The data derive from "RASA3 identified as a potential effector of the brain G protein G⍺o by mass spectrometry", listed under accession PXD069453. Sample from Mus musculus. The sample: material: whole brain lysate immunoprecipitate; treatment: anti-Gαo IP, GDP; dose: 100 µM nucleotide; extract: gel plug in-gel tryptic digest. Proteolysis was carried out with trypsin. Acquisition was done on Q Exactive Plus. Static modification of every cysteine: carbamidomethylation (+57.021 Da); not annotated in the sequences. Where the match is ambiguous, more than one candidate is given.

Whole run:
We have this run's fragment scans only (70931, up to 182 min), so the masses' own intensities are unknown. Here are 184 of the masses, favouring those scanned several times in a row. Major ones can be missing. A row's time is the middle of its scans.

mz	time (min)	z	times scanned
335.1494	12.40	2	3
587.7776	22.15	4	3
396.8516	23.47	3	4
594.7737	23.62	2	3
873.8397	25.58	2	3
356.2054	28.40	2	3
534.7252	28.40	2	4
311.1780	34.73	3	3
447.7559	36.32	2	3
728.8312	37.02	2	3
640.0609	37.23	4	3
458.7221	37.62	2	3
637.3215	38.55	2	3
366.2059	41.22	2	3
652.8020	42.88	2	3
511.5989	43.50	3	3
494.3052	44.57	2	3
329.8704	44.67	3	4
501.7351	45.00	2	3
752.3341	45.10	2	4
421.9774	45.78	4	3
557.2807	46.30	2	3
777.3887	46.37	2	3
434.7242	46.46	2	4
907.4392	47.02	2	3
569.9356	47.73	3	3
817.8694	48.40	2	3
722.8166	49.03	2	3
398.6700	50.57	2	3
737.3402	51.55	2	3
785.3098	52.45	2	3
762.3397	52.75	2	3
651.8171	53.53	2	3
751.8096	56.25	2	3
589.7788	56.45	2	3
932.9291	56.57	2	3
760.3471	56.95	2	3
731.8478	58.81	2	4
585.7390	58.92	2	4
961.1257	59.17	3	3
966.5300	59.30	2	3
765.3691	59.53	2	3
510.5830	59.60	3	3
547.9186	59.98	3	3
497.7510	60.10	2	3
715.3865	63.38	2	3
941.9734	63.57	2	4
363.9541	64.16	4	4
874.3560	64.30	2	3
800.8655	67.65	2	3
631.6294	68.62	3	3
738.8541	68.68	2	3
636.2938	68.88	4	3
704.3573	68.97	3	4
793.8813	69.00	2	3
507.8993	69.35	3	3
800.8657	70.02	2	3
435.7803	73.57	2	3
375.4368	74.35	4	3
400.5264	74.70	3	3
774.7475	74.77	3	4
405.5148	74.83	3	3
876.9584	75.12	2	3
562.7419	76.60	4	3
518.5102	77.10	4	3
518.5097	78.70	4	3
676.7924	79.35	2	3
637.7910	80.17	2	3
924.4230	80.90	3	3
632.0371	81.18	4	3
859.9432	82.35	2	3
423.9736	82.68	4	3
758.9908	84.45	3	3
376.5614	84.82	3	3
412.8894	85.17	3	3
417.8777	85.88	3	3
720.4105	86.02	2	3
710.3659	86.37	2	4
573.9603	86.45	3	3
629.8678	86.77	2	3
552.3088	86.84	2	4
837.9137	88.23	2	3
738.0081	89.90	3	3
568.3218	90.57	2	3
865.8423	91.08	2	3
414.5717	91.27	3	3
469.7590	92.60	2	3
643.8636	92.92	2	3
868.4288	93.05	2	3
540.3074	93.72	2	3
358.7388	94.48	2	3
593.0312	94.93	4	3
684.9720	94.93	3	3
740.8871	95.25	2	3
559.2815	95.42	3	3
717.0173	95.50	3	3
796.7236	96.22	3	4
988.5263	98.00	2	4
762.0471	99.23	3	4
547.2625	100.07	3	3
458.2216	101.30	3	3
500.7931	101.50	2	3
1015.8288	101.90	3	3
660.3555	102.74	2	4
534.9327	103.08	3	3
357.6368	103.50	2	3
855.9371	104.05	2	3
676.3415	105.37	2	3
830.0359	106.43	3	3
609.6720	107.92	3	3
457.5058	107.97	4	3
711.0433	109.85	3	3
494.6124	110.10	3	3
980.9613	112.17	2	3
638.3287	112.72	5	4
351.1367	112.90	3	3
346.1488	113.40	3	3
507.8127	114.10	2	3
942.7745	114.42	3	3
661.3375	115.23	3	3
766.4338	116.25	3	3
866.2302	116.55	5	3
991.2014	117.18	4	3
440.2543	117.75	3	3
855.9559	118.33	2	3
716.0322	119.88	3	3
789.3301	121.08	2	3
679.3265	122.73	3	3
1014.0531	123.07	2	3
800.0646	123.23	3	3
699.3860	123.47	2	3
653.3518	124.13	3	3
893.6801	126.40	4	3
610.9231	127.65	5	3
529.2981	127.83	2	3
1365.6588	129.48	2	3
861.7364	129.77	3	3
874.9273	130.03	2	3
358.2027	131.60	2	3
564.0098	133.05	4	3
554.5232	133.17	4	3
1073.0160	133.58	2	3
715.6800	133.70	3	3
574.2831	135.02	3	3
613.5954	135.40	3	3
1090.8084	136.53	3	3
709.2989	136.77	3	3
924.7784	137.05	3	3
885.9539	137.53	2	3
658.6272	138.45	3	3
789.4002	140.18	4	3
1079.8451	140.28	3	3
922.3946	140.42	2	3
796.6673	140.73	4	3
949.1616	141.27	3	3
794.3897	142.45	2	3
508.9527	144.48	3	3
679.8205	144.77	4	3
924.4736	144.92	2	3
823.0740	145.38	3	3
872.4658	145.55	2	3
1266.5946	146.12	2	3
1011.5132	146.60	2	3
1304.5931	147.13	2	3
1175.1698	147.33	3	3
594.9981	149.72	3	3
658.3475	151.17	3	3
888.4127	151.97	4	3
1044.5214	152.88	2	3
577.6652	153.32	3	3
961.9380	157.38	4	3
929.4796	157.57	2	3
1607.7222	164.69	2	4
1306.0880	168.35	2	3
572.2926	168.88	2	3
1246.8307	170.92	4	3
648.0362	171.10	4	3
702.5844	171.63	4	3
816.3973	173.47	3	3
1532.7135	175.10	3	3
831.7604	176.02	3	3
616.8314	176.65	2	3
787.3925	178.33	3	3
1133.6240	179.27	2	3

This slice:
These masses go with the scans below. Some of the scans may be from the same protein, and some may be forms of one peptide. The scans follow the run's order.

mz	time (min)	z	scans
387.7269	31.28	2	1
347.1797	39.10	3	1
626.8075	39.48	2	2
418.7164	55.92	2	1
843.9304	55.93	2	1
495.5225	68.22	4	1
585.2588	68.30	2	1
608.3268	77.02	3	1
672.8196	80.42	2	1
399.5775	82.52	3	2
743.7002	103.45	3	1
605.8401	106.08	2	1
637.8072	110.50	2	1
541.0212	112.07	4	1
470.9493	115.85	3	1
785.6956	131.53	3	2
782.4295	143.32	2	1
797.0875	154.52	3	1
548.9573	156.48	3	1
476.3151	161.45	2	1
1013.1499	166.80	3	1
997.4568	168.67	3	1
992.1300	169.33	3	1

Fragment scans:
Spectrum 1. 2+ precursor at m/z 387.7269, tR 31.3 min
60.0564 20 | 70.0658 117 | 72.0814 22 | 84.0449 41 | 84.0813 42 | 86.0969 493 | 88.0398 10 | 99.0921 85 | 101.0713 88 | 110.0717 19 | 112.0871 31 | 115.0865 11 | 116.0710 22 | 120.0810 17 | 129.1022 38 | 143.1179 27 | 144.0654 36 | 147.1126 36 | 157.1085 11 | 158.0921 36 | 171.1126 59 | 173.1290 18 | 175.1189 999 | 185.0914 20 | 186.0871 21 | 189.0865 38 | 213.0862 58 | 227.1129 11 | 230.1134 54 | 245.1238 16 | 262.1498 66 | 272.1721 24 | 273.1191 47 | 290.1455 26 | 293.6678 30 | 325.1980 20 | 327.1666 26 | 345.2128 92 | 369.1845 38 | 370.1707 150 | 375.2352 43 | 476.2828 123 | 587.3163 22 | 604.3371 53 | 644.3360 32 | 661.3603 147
Likeliest peptide: LGQTISR
Match confidence: 99%
Other possibilities: none
Labelled peaks:
  175.12 y1
  86.10 Imm-L/I
  661.36 y6
  476.28 y4
  101.07 Imm-Q
  262.15 y2
  171.11 b2
  230.11 internal-QT
  604.34 y5
  375.24 y3
  84.04 Imm-Q-NH3
  158.09 y1-NH3
  644.34 y6-NH3
  112.09 Imm-R-NH3
  293.67 y5-H2O^2+
  143.12 a2
  587.32 y5-NH3
  186.09 internal-GQ
  245.12 y2-NH3
  157.11 y1-H2O

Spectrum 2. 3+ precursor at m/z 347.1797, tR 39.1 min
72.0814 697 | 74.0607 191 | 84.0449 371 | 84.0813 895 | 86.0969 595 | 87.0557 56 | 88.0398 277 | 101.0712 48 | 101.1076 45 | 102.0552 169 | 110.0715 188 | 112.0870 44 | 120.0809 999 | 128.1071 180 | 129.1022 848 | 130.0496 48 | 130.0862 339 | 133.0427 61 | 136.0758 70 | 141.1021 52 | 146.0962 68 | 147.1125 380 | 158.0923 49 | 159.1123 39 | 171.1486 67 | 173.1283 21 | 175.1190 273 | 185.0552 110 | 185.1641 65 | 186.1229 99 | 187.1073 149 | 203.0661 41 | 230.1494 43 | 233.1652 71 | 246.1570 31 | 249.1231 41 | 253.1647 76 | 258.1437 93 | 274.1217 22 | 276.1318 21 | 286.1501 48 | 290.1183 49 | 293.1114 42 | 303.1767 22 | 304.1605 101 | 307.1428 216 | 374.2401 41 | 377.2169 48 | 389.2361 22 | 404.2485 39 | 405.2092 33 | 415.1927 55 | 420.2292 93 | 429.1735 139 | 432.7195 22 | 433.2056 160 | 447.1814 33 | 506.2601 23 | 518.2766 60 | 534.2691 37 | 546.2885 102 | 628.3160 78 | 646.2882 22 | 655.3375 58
Likeliest peptide: TKFENLCK
Match confidence: 99%
Other possibilities: none
Labelled peaks:
  120.08 Imm-F
  84.08 Imm-K-NH3
  129.10 y1-H2O
  86.10 Imm-L/I
  147.11 y1
  84.04 Imm-E-H2O
  130.09 y1-NH3
  307.14 y2
  74.06 y1^2+
  102.06 Imm-E
  420.23 y3
  133.04 Imm-C(cam)
  87.06 Imm-N
  290.12 y2-NH3
  377.22 b3
  101.11 Imm-K
  230.15 b2
  534.27 y4
  405.21 internal-KFE
  506.26 b4
  646.29 y5-NH3

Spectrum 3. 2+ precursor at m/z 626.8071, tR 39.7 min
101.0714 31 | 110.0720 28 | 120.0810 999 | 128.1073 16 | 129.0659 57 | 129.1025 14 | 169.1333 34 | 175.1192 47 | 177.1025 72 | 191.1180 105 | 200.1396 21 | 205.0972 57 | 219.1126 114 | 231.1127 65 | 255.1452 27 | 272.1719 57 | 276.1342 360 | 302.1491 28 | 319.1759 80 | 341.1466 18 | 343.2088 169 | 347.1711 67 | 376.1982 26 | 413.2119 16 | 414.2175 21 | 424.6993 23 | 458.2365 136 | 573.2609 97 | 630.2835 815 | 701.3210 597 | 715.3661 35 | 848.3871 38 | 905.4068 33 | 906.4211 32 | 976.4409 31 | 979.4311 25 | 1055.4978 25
Likeliest peptide: unidentified

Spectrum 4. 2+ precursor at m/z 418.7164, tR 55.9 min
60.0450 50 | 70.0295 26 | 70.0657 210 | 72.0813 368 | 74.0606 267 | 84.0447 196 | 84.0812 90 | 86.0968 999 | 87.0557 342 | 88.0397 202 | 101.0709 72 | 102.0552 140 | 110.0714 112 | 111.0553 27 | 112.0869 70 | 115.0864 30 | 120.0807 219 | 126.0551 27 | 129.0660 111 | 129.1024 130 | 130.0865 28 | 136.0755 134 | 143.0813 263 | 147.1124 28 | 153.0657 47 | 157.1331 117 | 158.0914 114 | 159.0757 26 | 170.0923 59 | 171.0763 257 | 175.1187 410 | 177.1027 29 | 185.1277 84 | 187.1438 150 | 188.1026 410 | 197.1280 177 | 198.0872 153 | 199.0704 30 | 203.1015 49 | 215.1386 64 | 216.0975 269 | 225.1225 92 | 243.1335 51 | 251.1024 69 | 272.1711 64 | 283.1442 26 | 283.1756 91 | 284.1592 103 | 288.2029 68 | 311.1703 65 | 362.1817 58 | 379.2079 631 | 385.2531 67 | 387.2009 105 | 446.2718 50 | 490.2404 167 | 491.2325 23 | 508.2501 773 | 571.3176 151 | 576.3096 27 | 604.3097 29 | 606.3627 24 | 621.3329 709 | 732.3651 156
Likeliest peptide: NTLEGFR
Match confidence: 98%
Other possibilities: none
Labelled peaks:
  86.10 Imm-L/I
  508.25 y4
  621.33 y5
  379.21 y3
  188.10 a2
  175.12 y1
  87.06 a1
  216.10 b2
  74.06 Imm-T
  120.08 Imm-F
  84.04 Imm-E-H2O
  197.13 internal-TL-H2O
  490.24 y4-H2O
  198.09 b2-H2O
  187.14 internal-TL-CO
  102.06 Imm-E
  158.09 y1-NH3
  225.12 internal-LE-H2O
  112.09 Imm-R-NH3
  311.17 y5^2+
  215.14 internal-TL
  362.18 y3-NH3
  243.13 internal-LE
  199.07 b2-NH3
  604.31 y5-NH3

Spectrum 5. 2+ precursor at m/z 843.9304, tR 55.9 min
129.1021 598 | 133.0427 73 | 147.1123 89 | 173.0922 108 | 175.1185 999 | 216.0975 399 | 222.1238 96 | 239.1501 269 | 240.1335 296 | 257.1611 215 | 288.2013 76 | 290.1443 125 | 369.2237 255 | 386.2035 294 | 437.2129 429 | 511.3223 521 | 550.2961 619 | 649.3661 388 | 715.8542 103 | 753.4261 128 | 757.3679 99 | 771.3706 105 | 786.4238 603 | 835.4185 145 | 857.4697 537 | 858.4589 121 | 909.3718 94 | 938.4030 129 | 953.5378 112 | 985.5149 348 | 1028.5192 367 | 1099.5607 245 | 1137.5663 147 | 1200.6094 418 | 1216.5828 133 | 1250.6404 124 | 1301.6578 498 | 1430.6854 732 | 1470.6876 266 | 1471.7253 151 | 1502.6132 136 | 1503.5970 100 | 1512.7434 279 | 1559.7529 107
Likeliest peptide: KQETTNQAHVLFDR
Match confidence: 99%
Other possibilities: none
Labelled peaks:
  175.12 y1
  1430.69 y12
  550.30 y4
  786.42 y6
  857.47 y7
  1301.66 y11
  437.21 y3
  1200.61 y10
  216.10 internal-TN
  649.37 y5
  985.51 y8
  240.13 b2-NH3
  386.20 b3
  1512.74 b13
  239.15 b2-H2O
  1099.56 y9
  257.16 b2
  1137.57 b10
  835.42 parent-NH3^2+
  290.14 y2
  1250.64 b11
  771.37 y13-NH3^2+
  715.85 y12^2+

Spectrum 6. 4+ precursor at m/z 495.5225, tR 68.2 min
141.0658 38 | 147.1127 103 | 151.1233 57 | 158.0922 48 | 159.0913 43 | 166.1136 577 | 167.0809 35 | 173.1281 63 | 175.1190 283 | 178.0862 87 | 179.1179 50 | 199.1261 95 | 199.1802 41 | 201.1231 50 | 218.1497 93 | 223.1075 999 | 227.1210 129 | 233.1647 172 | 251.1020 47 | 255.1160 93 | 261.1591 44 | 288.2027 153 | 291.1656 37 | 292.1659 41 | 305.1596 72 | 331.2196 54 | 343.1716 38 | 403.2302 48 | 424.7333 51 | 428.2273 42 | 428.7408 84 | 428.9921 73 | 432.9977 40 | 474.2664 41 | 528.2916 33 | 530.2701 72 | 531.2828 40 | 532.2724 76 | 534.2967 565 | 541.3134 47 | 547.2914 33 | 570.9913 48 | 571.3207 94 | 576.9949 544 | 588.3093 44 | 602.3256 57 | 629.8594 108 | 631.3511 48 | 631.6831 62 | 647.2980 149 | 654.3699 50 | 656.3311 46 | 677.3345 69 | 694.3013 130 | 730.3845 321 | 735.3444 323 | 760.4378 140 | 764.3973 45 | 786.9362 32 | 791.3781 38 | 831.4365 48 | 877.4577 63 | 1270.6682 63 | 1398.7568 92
Likeliest peptide: SYKGERPTLVSTLTDRR
Match confidence: 99%
Other possibilities: none
Labelled peaks:
  223.11 a2
  166.11 y2^2+
  534.30 y14^3+
  576.99 y15^3+
  175.12 y1
  629.86 y11^2+
  530.27 y4-NH3
  631.68 y16^3+ isotope
  602.33 b16^3+
  331.22 y2
  424.73 y7^2+
  831.44 y7-NH3
  158.09 y1-NH3
  631.35 y16^3+
  251.10 b2
  474.27 y8^2+
  292.17 internal-YK
  433.00 y15^4+
  343.17 internal-GER
  547.29 y4

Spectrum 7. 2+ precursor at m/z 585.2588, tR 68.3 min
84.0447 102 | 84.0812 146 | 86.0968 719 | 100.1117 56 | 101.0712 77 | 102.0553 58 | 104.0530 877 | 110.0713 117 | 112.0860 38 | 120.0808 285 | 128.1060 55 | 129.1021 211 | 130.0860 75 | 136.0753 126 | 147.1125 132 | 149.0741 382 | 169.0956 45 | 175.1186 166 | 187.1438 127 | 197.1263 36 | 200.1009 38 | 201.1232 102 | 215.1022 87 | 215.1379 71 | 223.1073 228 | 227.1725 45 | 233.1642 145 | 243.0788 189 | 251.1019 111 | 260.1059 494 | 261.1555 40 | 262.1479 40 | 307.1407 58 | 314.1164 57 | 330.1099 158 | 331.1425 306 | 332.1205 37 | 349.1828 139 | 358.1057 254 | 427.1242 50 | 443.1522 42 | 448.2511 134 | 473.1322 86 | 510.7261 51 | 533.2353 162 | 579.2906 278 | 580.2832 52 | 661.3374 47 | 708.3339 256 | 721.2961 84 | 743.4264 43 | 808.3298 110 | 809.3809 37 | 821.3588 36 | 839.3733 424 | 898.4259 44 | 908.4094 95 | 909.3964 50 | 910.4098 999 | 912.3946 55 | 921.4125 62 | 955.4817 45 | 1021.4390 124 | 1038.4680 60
Likeliest peptide: MQAMEMVSSR
Match confidence: 99%
Other possibilities: none
Labelled peaks:
  910.41 y8
  104.05 Imm-M
  260.11 b2
  839.37 y7
  331.14 b3
  579.29 y5
  708.33 y6
  243.08 b2-NH3
  175.12 y1
  349.18 y3
  448.25 y4
  1021.44 y9-NH3
  84.04 Imm-E-H2O
  101.07 Imm-Q
  1038.47 y9
  102.06 Imm-E
  314.12 b3-NH3
  262.15 y2
  112.09 Imm-R-NH3
  200.10 internal-QA
  821.36 y7-H2O

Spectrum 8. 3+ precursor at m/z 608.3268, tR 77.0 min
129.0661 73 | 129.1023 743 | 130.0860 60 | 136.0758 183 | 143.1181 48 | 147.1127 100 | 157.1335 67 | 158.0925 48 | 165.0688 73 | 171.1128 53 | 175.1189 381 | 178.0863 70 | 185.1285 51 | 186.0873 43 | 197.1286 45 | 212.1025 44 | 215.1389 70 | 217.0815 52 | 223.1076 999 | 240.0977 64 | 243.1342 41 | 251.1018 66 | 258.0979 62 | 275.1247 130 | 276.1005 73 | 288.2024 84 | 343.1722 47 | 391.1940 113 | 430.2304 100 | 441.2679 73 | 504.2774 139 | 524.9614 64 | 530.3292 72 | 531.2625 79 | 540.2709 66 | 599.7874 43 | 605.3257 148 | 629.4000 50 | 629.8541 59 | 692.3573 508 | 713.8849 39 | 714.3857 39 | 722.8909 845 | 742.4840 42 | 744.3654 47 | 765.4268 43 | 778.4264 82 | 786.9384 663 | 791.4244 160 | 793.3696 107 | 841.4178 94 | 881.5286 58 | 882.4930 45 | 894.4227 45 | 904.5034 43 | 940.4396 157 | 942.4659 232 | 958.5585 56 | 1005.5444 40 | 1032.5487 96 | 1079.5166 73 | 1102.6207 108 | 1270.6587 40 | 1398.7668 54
Relative to scan 6, this peptide measures about 156.10 Da lighter. Shared peaks include scan 6's b2 and y1. Moved by the same mass, divided by the ion's charge: scan 6's y4 to 391.19 (y3 here), y15^3+ to 524.96 (y14^3+ here).
Likeliest peptide: SYKGERPTLVSTLTDR
Match confidence: 99%
Other possibilities: none
Labelled peaks:
  223.11 a2
  722.89 y13^2+
  786.94 y14^2+
  692.36 y6
  175.12 y1
  136.08 Imm-Y
  791.42 y7
  605.33 y5
  504.28 y4
  391.19 y3
  1102.62 y10
  1032.55 b9
  778.43 y14-NH3^2+
  215.14 internal-TL
  251.10 b2
  524.96 y14^3+
  629.85 y11^2+
  217.08 internal-TD
  158.09 y1-NH3
  343.17 internal-GER
  197.13 internal-TL-H2O
  904.50 y8
  713.88 y13-H2O^2+
  714.39 y13-H2O^2+ isotope

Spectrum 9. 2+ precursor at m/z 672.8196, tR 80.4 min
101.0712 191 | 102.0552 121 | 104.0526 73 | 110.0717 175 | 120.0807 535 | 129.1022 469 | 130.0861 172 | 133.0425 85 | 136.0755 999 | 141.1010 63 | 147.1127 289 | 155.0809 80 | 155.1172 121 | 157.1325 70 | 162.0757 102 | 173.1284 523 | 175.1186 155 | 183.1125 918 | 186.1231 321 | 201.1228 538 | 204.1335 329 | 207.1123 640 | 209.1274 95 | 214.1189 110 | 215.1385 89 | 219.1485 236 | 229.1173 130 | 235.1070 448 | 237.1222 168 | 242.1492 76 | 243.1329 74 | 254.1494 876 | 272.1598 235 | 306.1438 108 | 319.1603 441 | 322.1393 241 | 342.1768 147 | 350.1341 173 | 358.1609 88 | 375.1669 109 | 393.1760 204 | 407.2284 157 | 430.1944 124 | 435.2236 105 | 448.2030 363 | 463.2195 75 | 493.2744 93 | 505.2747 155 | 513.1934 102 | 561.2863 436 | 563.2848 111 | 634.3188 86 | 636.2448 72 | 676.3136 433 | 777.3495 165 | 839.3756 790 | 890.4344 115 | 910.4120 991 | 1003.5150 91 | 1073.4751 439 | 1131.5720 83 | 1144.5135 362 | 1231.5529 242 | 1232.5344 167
Likeliest peptide: LSAYAYDIEDGK
Match confidence: 99%
Other possibilities: none
Labelled peaks:
  136.08 Imm-Y
  910.41 y8
  183.11 b2-H2O
  254.15 b3-H2O
  839.38 y7
  207.11 internal-AY-CO
  201.12 b2
  173.13 a2
  129.10 y1-H2O
  235.11 internal-AY
  319.16 y3
  1073.48 y9
  561.29 y5
  676.31 y6
  448.20 y4
  1144.51 y10
  204.13 y2
  186.12 y2-H2O
  147.11 y1
  1231.55 y11
  322.14 internal-SAY
  272.16 b3
  393.18 internal-SAYA
  350.13 internal-AYD
  130.09 y1-NH3
  407.23 a4
  229.12 internal-DI
  430.19 y4-H2O
  102.06 Imm-E
  306.14 internal-AYA
  435.22 b4
  513.19 internal-YAYD
  215.14 internal-IE-CO
  358.16 internal-DIE
  463.22 internal-AYDI
  243.13 internal-IE

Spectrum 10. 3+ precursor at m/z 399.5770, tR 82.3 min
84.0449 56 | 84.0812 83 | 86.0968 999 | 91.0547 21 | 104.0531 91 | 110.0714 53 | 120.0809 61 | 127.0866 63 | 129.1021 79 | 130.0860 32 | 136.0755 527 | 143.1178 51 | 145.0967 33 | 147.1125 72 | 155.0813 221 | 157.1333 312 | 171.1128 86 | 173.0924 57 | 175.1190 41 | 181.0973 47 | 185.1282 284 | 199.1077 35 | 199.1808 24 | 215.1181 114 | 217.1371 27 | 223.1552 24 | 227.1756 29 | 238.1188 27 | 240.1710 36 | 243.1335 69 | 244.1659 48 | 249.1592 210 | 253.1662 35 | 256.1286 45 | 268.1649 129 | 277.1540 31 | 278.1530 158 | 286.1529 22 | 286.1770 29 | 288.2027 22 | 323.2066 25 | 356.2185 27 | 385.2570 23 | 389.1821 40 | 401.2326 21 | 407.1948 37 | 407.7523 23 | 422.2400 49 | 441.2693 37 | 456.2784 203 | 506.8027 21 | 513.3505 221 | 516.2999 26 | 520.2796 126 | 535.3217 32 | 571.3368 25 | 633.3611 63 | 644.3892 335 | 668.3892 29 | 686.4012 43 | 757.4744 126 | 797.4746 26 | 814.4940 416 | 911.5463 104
Likeliest peptide: LATPGLMIRPK
Match confidence: 99%
Other possibilities: none
Labelled peaks:
  86.10 Imm-L/I
  814.49 y7
  644.39 y5
  157.13 a2
  185.13 b2
  155.08 internal-PG
  513.35 y4
  456.28 y8^2+
  268.16 b3-H2O
  757.47 y6
  911.55 y8
  104.05 Imm-M
  171.11 internal-GL
  84.08 Imm-K-NH3
  129.10 y1-H2O
  147.11 y1
  127.09 internal-PG-CO
  173.09 internal-AT
  143.12 internal-GL-CO
  422.24 b5-H2O
  244.17 y2
  181.10 internal-TP-H2O
  256.13 internal-TPG
  199.11 internal-TP
  145.10 internal-AT-CO
  130.09 y1-NH3
  535.32 b6-H2O
  668.39 internal-PGLMIR
  286.18 b3
  238.12 internal-TPG-H2O
  407.75 y7^2+
  506.80 y9^2+
  401.23 internal-MIR

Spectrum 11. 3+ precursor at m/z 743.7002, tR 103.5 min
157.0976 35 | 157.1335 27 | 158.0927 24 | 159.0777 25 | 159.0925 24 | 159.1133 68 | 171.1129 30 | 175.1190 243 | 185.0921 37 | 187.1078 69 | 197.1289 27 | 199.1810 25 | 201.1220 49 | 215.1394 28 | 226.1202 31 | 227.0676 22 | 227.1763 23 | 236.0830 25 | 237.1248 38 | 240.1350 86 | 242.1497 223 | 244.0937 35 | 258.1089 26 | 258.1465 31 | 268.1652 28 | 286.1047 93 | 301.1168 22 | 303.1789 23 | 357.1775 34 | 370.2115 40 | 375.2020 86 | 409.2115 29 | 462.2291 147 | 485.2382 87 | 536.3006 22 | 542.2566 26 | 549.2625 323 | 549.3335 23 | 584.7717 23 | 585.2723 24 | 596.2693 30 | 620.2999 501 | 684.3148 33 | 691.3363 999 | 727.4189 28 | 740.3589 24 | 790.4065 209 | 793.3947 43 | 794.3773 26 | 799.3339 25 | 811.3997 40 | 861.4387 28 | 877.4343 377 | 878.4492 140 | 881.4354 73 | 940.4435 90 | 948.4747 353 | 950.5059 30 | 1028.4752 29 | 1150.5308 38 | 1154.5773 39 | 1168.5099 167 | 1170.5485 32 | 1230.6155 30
Likeliest peptide: GALQDGPTADANGLASVAASSAER
Match confidence: 90%
Other possibilities: none
Labelled peaks:
  691.34 y7
  620.30 y6
  877.43 y9
  948.47 y10
  549.26 y5
  175.12 y1
  242.15 b3
  790.41 y8
  462.23 y4
  485.24 b5
  375.20 y3
  240.14 internal-ASV-H2O
  187.11 internal-SV
  159.11 internal-SV-CO
  370.21 b4
  811.40 b9
  244.09 internal-QD
  357.18 internal-LQD
  258.15 internal-ASV
  171.11 internal-GL
  542.26 b6
  258.11 internal-ADA
  159.08 internal-AS
  740.36 b8
  158.09 y1-NH3
  301.12 internal-QDG

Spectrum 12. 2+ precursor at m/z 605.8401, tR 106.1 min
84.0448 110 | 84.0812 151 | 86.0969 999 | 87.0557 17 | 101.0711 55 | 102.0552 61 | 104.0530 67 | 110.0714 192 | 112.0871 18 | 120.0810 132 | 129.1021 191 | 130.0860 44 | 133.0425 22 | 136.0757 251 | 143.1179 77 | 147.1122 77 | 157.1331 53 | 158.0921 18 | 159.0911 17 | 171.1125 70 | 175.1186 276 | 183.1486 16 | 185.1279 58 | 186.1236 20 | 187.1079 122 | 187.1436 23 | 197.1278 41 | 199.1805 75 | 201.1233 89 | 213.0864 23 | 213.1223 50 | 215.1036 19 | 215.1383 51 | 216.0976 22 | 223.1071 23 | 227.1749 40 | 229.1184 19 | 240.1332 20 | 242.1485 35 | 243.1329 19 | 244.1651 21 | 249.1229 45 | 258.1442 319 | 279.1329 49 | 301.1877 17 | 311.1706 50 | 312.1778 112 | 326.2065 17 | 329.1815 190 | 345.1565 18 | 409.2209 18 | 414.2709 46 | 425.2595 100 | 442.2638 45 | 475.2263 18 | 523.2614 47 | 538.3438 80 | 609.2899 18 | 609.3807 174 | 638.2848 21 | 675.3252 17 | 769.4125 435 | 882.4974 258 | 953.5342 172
Likeliest peptide: SGLALCAIIHR
Match confidence: 99%
Other possibilities: none
Labelled peaks:
  86.10 Imm-L/I
  769.41 y6
  258.14 b3
  175.12 y1
  882.50 y7
  110.07 Imm-H
  329.18 b4
  609.38 y5
  953.53 y8
  312.18 y2
  425.26 y3
  538.34 y4
  143.12 internal-GL-CO
  199.18 internal-II-CO
  171.11 internal-GL
  185.13 internal-LA
  157.13 internal-LA-CO
  311.17 b4-H2O
  414.27 a5
  442.26 b5
  227.17 internal-II
  242.15 internal-GLA
  133.04 Imm-C(cam)
  240.13 b3-H2O
  345.16 internal-ALC
  112.09 Imm-R-NH3
  158.09 y1-NH3
  301.19 a4

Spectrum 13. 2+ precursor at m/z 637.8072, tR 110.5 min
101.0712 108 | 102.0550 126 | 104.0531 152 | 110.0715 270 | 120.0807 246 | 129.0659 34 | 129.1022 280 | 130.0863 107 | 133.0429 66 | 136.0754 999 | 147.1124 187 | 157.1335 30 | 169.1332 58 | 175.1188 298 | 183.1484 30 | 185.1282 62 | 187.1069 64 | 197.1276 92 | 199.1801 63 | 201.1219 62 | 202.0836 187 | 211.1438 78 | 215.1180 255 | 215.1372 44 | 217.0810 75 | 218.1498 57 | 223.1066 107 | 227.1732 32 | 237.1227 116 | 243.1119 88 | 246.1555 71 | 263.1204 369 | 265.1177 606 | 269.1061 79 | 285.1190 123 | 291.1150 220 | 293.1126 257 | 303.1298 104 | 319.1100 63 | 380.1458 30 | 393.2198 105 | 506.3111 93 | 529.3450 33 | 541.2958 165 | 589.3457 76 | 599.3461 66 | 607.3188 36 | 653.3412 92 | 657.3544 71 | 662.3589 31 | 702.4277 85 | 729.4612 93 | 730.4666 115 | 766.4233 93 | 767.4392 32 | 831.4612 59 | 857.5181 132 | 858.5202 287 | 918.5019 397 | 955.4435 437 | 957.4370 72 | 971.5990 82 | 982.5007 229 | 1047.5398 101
Likeliest peptide: YESELM[+15.9949]IFAR
Match confidence: 99%
Other possibilities: none
Labelled peaks:
  136.08 Imm-Y
  265.12 a2
  918.50 y8-CH4SO
  175.12 y1
  293.11 b2
  120.08 Imm-F
  982.50 y8
  104.05 Imm-M
  102.06 Imm-E
  393.22 y3
  1047.54 y9-CH4SO
  506.31 y4
  766.42 y6
  653.34 y5
  702.43 y6-CH4SO
  589.35 y5-CH4SO
  246.16 y2
  380.15 b3

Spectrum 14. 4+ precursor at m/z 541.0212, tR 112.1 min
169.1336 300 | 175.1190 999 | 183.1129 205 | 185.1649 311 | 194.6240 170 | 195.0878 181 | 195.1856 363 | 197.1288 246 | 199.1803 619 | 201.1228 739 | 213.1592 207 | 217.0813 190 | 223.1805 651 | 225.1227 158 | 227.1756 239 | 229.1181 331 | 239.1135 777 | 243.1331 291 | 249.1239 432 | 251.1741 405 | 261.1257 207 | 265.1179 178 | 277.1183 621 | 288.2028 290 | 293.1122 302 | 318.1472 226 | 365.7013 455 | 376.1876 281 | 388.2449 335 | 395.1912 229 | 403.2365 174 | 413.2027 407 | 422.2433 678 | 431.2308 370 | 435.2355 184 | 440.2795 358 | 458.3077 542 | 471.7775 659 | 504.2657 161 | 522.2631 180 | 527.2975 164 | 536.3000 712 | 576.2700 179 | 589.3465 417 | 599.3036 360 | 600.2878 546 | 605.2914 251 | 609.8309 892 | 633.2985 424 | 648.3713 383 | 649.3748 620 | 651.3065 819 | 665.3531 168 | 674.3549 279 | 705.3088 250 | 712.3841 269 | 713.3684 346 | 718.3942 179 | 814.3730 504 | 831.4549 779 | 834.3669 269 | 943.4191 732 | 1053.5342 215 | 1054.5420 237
Likeliest peptide: THPVSEYEFEVIIGGDGRR
Match confidence: 99%
Other possibilities: none
Labelled peaks:
  175.12 y1
  609.83 y11^2+
  651.31 b6
  239.11 b2
  201.12 internal-EV-CO
  943.42 b8
  536.30 y10^2+
  422.24 y8^2+
  471.78 y9^2+
  277.12 internal-EF
  199.18 internal-II-CO
  600.29 y6-NH3
  814.37 b7
  365.70 y7^2+
  249.12 internal-EF-CO
  633.30 b6-H2O
  413.20 internal-PVSE
  599.30 y6-H2O
  713.37 y7-NH3
  388.24 y3
  229.12 internal-EV
  185.16 internal-VI-CO
  293.11 internal-EY
  169.13 internal-PV-CO
  243.13 y4-H2O^2+
  376.19 internal-FEV
  674.35 y12^2+
  712.38 y7-H2O
  705.31 internal-PVSEYE
  197.13 internal-PV
  227.18 internal-II
  213.16 internal-VI
  217.08 internal-SE
  435.24 b4
  522.26 b5
  576.27 internal-PVSEY
  265.12 internal-EY-CO
  194.62 y3^2+
  665.35 y12-H2O^2+
  527.30 y10-H2O^2+
  504.27 y13^3+

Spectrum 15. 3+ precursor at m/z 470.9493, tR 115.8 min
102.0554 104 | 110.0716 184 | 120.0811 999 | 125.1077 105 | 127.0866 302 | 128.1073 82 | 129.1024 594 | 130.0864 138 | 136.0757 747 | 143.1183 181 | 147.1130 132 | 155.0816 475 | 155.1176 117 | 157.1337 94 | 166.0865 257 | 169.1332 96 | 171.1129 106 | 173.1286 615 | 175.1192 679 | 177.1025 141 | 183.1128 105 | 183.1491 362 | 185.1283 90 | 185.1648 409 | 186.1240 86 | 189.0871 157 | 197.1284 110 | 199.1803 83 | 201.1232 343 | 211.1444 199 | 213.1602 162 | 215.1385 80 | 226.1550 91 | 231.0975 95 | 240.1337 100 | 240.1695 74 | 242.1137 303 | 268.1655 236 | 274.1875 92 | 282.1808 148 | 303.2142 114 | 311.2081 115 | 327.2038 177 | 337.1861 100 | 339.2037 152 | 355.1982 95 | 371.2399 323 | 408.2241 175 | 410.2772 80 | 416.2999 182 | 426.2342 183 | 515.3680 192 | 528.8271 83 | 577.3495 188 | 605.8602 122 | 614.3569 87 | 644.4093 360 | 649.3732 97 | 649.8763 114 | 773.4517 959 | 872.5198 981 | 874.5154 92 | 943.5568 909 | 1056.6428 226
Likeliest peptide: LSGPLAVEEVLKR
Match confidence: 99%
Other possibilities: none
Labelled peaks:
  872.52 y7
  773.45 y6
  943.56 y8
  175.12 y1
  173.13 a2
  155.08 internal-GP
  185.16 internal-VL-CO
  183.15 internal-PL-CO
  644.41 y5
  201.12 b2
  242.11 internal-SGP
  127.09 internal-GP-CO
  268.17 internal-GPL
  1056.64 y9
  211.14 internal-PL
  515.37 y4
  577.35 y10^2+
  416.30 y3
  143.12 internal-AV-CO
  327.20 a4
  213.16 internal-VL
  339.20 internal-GPLA
  282.18 internal-PLA
  605.86 y11^2+
  303.21 y2
  649.88 y12^2+ isotope
  171.11 internal-AV
  183.11 b2-H2O
  102.06 Imm-E
  337.19 b4-H2O
  240.13 b3-H2O
  649.37 y12^2+
  355.20 b4
  157.13 internal-LA-CO
  185.13 internal-LA
  528.83 y9^2+

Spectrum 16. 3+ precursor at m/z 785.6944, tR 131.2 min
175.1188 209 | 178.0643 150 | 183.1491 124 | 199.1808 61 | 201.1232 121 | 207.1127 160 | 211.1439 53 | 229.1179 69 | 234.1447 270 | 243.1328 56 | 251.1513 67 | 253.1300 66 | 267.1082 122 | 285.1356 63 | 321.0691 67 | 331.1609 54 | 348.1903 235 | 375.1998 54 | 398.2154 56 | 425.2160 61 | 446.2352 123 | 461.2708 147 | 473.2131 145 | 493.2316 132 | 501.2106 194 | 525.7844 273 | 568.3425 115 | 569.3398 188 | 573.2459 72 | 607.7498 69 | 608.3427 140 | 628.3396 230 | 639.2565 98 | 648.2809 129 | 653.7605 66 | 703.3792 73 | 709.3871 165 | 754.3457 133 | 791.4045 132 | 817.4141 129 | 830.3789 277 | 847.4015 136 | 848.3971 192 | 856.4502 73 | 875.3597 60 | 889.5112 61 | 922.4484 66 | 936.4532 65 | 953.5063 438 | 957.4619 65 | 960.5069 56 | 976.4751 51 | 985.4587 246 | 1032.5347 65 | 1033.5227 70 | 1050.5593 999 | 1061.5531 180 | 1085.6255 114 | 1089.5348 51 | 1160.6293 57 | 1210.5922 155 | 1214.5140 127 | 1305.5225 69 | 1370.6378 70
Likeliest peptide: FSEHFSIHCCPPFTFLNSK
Match confidence: 99%
Other possibilities: none
Labelled peaks:
  1050.56 y9
  953.51 y8
  830.38 b7-H2O
  525.78 y9^2+
  234.14 y2
  985.46 b8
  348.19 y3
  501.21 b4
  848.40 b7
  709.39 y6
  207.11 a2
  1210.59 y10
  461.27 y4
  473.21 a4
  608.34 y5
  754.35 y12^2+
  493.23 b8^2+
  648.28 b5
  267.11 internal-EH
  201.12 internal-SI
  703.38 internal-PPFTFL
  856.45 y7
  573.25 b9^2+
  1370.64 y11
  1033.52 y9-NH3
  1305.52 b10
  251.15 internal-IH
  321.07 internal-CC
  957.46 a8
  1032.53 y9-H2O
  285.14 internal-HF
  331.16 y3-NH3

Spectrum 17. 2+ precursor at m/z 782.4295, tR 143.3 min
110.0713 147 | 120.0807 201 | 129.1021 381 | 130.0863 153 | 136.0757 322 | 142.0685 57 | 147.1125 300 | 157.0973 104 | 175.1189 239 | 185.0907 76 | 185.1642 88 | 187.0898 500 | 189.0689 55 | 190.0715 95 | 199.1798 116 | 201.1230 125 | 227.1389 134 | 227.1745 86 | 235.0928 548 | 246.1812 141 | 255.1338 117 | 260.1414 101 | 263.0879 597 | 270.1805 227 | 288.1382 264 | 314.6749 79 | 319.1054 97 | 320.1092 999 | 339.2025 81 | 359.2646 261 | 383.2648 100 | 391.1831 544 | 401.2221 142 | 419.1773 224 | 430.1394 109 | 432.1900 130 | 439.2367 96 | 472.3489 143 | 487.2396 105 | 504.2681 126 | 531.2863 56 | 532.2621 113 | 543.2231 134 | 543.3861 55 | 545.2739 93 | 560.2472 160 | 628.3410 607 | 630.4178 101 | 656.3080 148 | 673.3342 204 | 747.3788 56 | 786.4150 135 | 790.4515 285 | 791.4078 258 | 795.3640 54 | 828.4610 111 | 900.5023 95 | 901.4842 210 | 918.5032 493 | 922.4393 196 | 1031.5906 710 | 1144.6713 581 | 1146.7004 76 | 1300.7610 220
Likeliest peptide: MMGVLLQCSAILVK selected as M+1
Match confidence: 99%
Other possibilities: none
Labelled peaks:
  320.11 b3
  1031.59 y9
  263.09 b2
  1144.67 y10
  235.09 a2
  391.18 a4
  918.50 y8
  129.10 y1-H2O
  147.11 y1
  790.45 y7
  288.14 internal-MGV
  359.26 y3
  270.18 internal-GVL
  419.18 b4
  1300.76 y12
  901.48 y8-NH3
  130.09 y1-NH3
  472.35 y4
  401.22 internal-MGVL
  246.18 y2
  432.19 internal-CSAI
  504.27 a5
  199.18 internal-LL-CO
  532.26 b5
  157.10 internal-GV
  630.42 y6
  383.26 internal-GVLL
  319.11 internal-CSA
  900.50 y8-H2O
  227.17 internal-LL
  543.39 y5
  189.07 internal-MG

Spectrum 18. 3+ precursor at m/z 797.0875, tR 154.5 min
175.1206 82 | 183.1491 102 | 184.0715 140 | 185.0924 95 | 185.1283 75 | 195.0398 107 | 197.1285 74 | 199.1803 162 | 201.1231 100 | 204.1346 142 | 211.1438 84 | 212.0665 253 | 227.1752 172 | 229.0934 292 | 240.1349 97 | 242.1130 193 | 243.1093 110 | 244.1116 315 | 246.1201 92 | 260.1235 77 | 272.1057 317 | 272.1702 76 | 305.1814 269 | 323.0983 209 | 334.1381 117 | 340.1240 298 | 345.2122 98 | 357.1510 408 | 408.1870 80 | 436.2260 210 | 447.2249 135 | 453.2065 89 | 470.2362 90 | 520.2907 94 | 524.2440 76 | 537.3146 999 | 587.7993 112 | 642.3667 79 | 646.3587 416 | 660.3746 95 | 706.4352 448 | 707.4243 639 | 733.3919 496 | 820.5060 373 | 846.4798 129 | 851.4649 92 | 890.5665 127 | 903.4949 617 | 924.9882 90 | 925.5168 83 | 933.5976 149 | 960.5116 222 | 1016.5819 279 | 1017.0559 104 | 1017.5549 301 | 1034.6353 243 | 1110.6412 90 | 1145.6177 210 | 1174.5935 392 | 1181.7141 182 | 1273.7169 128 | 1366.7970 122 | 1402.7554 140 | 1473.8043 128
Likeliest peptide: NNQLAFDIAEKELGISPIMTGK
Match confidence: 99%
Other possibilities: none
Labelled peaks:
  903.49 y9
  733.39 y7
  646.36 y6
  357.15 b3
  340.12 b3-NH3
  229.09 b2
  1016.58 y10
  305.18 y3
  212.07 b2-NH3
  960.51 y18^2+
  436.23 y4
  1145.62 y11
  204.13 y2
  1402.76 y13
  447.22 internal-LAFD
  846.48 y8
  1273.72 y12
  1473.80 y14
  334.14 internal-AFD
  243.11 internal-NQ
  1017.06 y19^2+
  183.15 internal-PI-CO
  201.12 internal-IS
  185.09 internal-SP
  851.46 y16^2+
  924.99 y17^2+
  470.24 b4
  453.21 b4-NH3
  211.14 internal-PI
  524.24 b5-NH3
  185.13 internal-LA

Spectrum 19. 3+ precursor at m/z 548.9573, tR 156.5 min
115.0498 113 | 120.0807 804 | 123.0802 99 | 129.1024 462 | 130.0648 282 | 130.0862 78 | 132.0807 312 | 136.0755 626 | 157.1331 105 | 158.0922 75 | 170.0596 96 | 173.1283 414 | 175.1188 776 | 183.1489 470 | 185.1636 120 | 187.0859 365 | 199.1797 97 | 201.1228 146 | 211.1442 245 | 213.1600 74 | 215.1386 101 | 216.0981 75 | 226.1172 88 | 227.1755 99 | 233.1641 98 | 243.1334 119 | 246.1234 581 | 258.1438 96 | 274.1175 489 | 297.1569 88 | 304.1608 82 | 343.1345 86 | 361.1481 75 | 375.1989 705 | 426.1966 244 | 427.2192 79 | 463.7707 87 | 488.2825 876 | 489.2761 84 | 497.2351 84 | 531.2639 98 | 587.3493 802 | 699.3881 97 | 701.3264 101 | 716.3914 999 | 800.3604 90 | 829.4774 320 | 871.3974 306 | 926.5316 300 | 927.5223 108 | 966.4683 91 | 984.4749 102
Likeliest peptide: SWSLGTSPLEVLAER
Match confidence: 99%
Other possibilities: none
Labelled peaks:
  716.39 y6
  488.28 y4
  587.35 y5
  175.12 y1
  375.20 y3
  246.12 a2
  274.12 b2
  183.15 internal-PL-CO
  173.13 internal-SL-CO
  829.48 y7
  926.53 y8
  211.14 internal-PL
  201.12 internal-SL
  185.16 internal-VL-CO
  243.13 internal-LE
  215.14 internal-LE-CO
  701.33 b7-H2O
  531.26 b5
  258.14 internal-SLG
  463.77 y8^2+
  343.13 b3-H2O
  304.16 y2
  427.22 internal-SPLE
  158.09 y1-NH3
  361.15 b3
  213.16 internal-VL

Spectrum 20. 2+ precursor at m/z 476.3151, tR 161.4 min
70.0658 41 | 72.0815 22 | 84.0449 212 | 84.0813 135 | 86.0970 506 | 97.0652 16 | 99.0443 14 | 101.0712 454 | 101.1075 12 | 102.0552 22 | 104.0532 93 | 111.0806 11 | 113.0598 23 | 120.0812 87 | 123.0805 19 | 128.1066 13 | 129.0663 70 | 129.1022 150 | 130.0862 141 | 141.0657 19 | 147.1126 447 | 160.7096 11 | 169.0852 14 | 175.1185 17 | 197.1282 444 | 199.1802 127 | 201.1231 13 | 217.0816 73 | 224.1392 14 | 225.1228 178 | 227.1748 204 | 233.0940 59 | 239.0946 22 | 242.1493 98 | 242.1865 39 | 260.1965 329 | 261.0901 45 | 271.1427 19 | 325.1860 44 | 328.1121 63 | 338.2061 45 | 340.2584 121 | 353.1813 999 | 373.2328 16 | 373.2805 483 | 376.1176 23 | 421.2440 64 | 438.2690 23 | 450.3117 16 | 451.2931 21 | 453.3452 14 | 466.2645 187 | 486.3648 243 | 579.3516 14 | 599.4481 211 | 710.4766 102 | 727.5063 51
Likeliest peptide: [-17.0265]-QLQLILLK
Match confidence: 85%
Other possibilities: [-17.0265]-QLQLLLLK (confidence 15%)
Labelled peaks, taking the likeliest candidate:
  353.18 b3
  86.10 Imm-L/I
  373.28 y3
  101.07 Imm-Q
  147.11 y1
  197.13 a2
  260.20 y2
  486.36 y4
  84.04 a1
  599.45 y5
  227.17 internal-LI
  466.26 b4
  225.12 b2
  129.10 y1-H2O
  130.09 y1-NH3
  84.08 Imm-K-NH3
  199.18 internal-LI-CO
  340.26 internal-LIL
  710.48 y6-NH3
  242.15 internal-LQ
  727.51 y6
  325.19 a3
  242.19 y2-H2O
  438.27 a4
  579.35 b5
  453.35 internal-LILL
  101.11 Imm-K

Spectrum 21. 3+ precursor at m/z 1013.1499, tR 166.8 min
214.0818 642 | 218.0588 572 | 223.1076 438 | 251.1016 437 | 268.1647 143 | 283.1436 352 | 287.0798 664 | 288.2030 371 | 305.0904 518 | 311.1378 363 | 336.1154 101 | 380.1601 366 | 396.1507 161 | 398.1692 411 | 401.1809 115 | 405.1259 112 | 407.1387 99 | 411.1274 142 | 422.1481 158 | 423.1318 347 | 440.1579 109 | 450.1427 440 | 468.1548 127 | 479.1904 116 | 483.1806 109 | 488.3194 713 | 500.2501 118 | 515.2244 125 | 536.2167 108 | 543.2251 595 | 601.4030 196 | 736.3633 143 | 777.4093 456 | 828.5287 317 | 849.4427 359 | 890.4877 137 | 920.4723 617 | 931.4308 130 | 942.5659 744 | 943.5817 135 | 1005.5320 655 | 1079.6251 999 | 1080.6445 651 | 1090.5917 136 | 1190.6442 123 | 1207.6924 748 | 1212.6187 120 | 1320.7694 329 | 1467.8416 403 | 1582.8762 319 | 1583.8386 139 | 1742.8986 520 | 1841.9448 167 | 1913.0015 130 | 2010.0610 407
Likeliest peptide: GCSYFYSYPAVCDFLQHNNLLSILR
Match confidence: 99%
Other possibilities: none
Labelled peaks:
  1079.63 y9
  1207.69 y10
  942.57 y8
  488.32 y4
  287.08 b3-H2O
  1005.53 y17^2+
  543.23 internal-PAVCD
  218.06 b2
  1742.90 y14
  305.09 b3
  450.14 b4-H2O
  223.11 internal-SY-CO
  251.10 internal-SY
  398.17 internal-SYF
  2010.06 y17
  1467.84 y12
  288.20 y2
  380.16 internal-SYF-H2O
  311.14 internal-YF
  283.14 internal-YF-CO
  423.13 internal-CDF
  1320.77 y11
  1582.88 y13
  828.53 y7
  601.40 y5
  268.16 internal-PAV
  1913.00 y16
  468.15 b4
  440.16 a4
  536.22 internal-CDFL

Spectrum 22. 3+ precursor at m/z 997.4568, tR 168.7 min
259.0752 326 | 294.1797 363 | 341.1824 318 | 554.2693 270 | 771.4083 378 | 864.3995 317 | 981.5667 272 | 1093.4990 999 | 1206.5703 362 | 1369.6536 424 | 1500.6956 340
Likeliest peptide: EM[+15.9949]ASVGEPDKLSMVMYLTQFYEMFK
Match confidence: 85%
Other possibilities: EMASVGEPDKLSM[+15.9949]VMYLTQFYEMFK (confidence 5%)
Labelled peaks, taking the likeliest candidate:
  1093.50 y8
  1369.65 y10
  294.18 y2
  1206.57 y9
  1500.70 y11
  259.08 b2-H2O
  341.18 internal-PDK
  864.40 y6
  554.27 y4

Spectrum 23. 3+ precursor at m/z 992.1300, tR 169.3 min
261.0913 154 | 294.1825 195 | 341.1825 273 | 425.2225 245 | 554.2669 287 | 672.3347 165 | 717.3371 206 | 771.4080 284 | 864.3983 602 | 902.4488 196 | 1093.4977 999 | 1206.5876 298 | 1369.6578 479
Against scan 22, the neutral mass is about 15.98 Da lighter. Recurring here: that scan's y2, y4, y6, y8, y9 and y10.
Likeliest peptide: EMASVGEPDKLSMVMYLTQFYEMFK
Match confidence: 90%
Other possibilities: none
Labelled peaks:
  1093.50 y8
  864.40 y6
  1369.66 y10
  1206.59 y9
  554.27 y4
  341.18 internal-PDK
  425.22 y3
  717.34 y5
  294.18 y2
  261.09 b2

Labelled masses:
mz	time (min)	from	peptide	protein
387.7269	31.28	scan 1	LGQTISR	Mical3
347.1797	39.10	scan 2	TKFENLCK	Hsp90aa1
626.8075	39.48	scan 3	not assigned	-
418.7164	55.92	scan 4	NTLEGFR	Mical3 (or a close relative)
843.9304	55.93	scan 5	KQETTNQAHVLFDR	Mical3
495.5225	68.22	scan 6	SYKGERPTLVSTLTDRR	Mical3
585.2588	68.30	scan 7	MQAMEMVSSR	Mical3
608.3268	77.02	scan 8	SYKGERPTLVSTLTDR	Mical3
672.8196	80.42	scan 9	LSAYAYDIEDGK	Mical3
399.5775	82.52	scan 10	LATPGLMIRPK	Atp1b2
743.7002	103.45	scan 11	GALQDGPTADANGLASVAASSAER	Mical3
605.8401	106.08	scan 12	SGLALCAIIHR	Mical3
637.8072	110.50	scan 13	YESELM[+15.9949]IFAR	Mical3
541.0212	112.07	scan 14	THPVSEYEFEVIIGGDGRR	Mical3
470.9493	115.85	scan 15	LSGPLAVEEVLKR	Mical3
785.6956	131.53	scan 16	FSEHFSIHCCPPFTFLNSK	Mobp
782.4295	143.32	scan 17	MMGVLLQCSAILVK selected as M+1	Gad1
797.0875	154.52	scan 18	NNQLAFDIAEKELGISPIMTGK	Mical3
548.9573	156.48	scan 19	SWSLGTSPLEVLAER	Mical3
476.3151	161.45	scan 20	[-17.0265]-QLQLILLK	Mical3 (or a close relative)
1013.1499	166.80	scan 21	GCSYFYSYPAVCDFLQHNNLLSILR	Ppp3ca
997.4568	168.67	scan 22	EM[+15.9949]ASVGEPDKLSMVMYLTQFYEMFK (site uncertain)	Mical3
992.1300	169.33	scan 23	EMASVGEPDKLSMVMYLTQFYEMFK	Mical3

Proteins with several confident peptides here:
- Scans 1, 4, 5, 6, 7, 8, 9, 11, 12, 13, 14, 15, 18, 19, 20, 22 and 23: 16 peptides of [F-actin]-monooxygenase MICAL3 (Mical3, Q8CJ19). These scans cover residues 5-18, 161-168, 208-233, 427-441, 549-559, 578-624, 657-663, 695-711, 800-811, 843-866, 1306-1318, 1616-1625 and 1901-1910 of its 1993 residues. 2 of the peptides could also come from a close relative.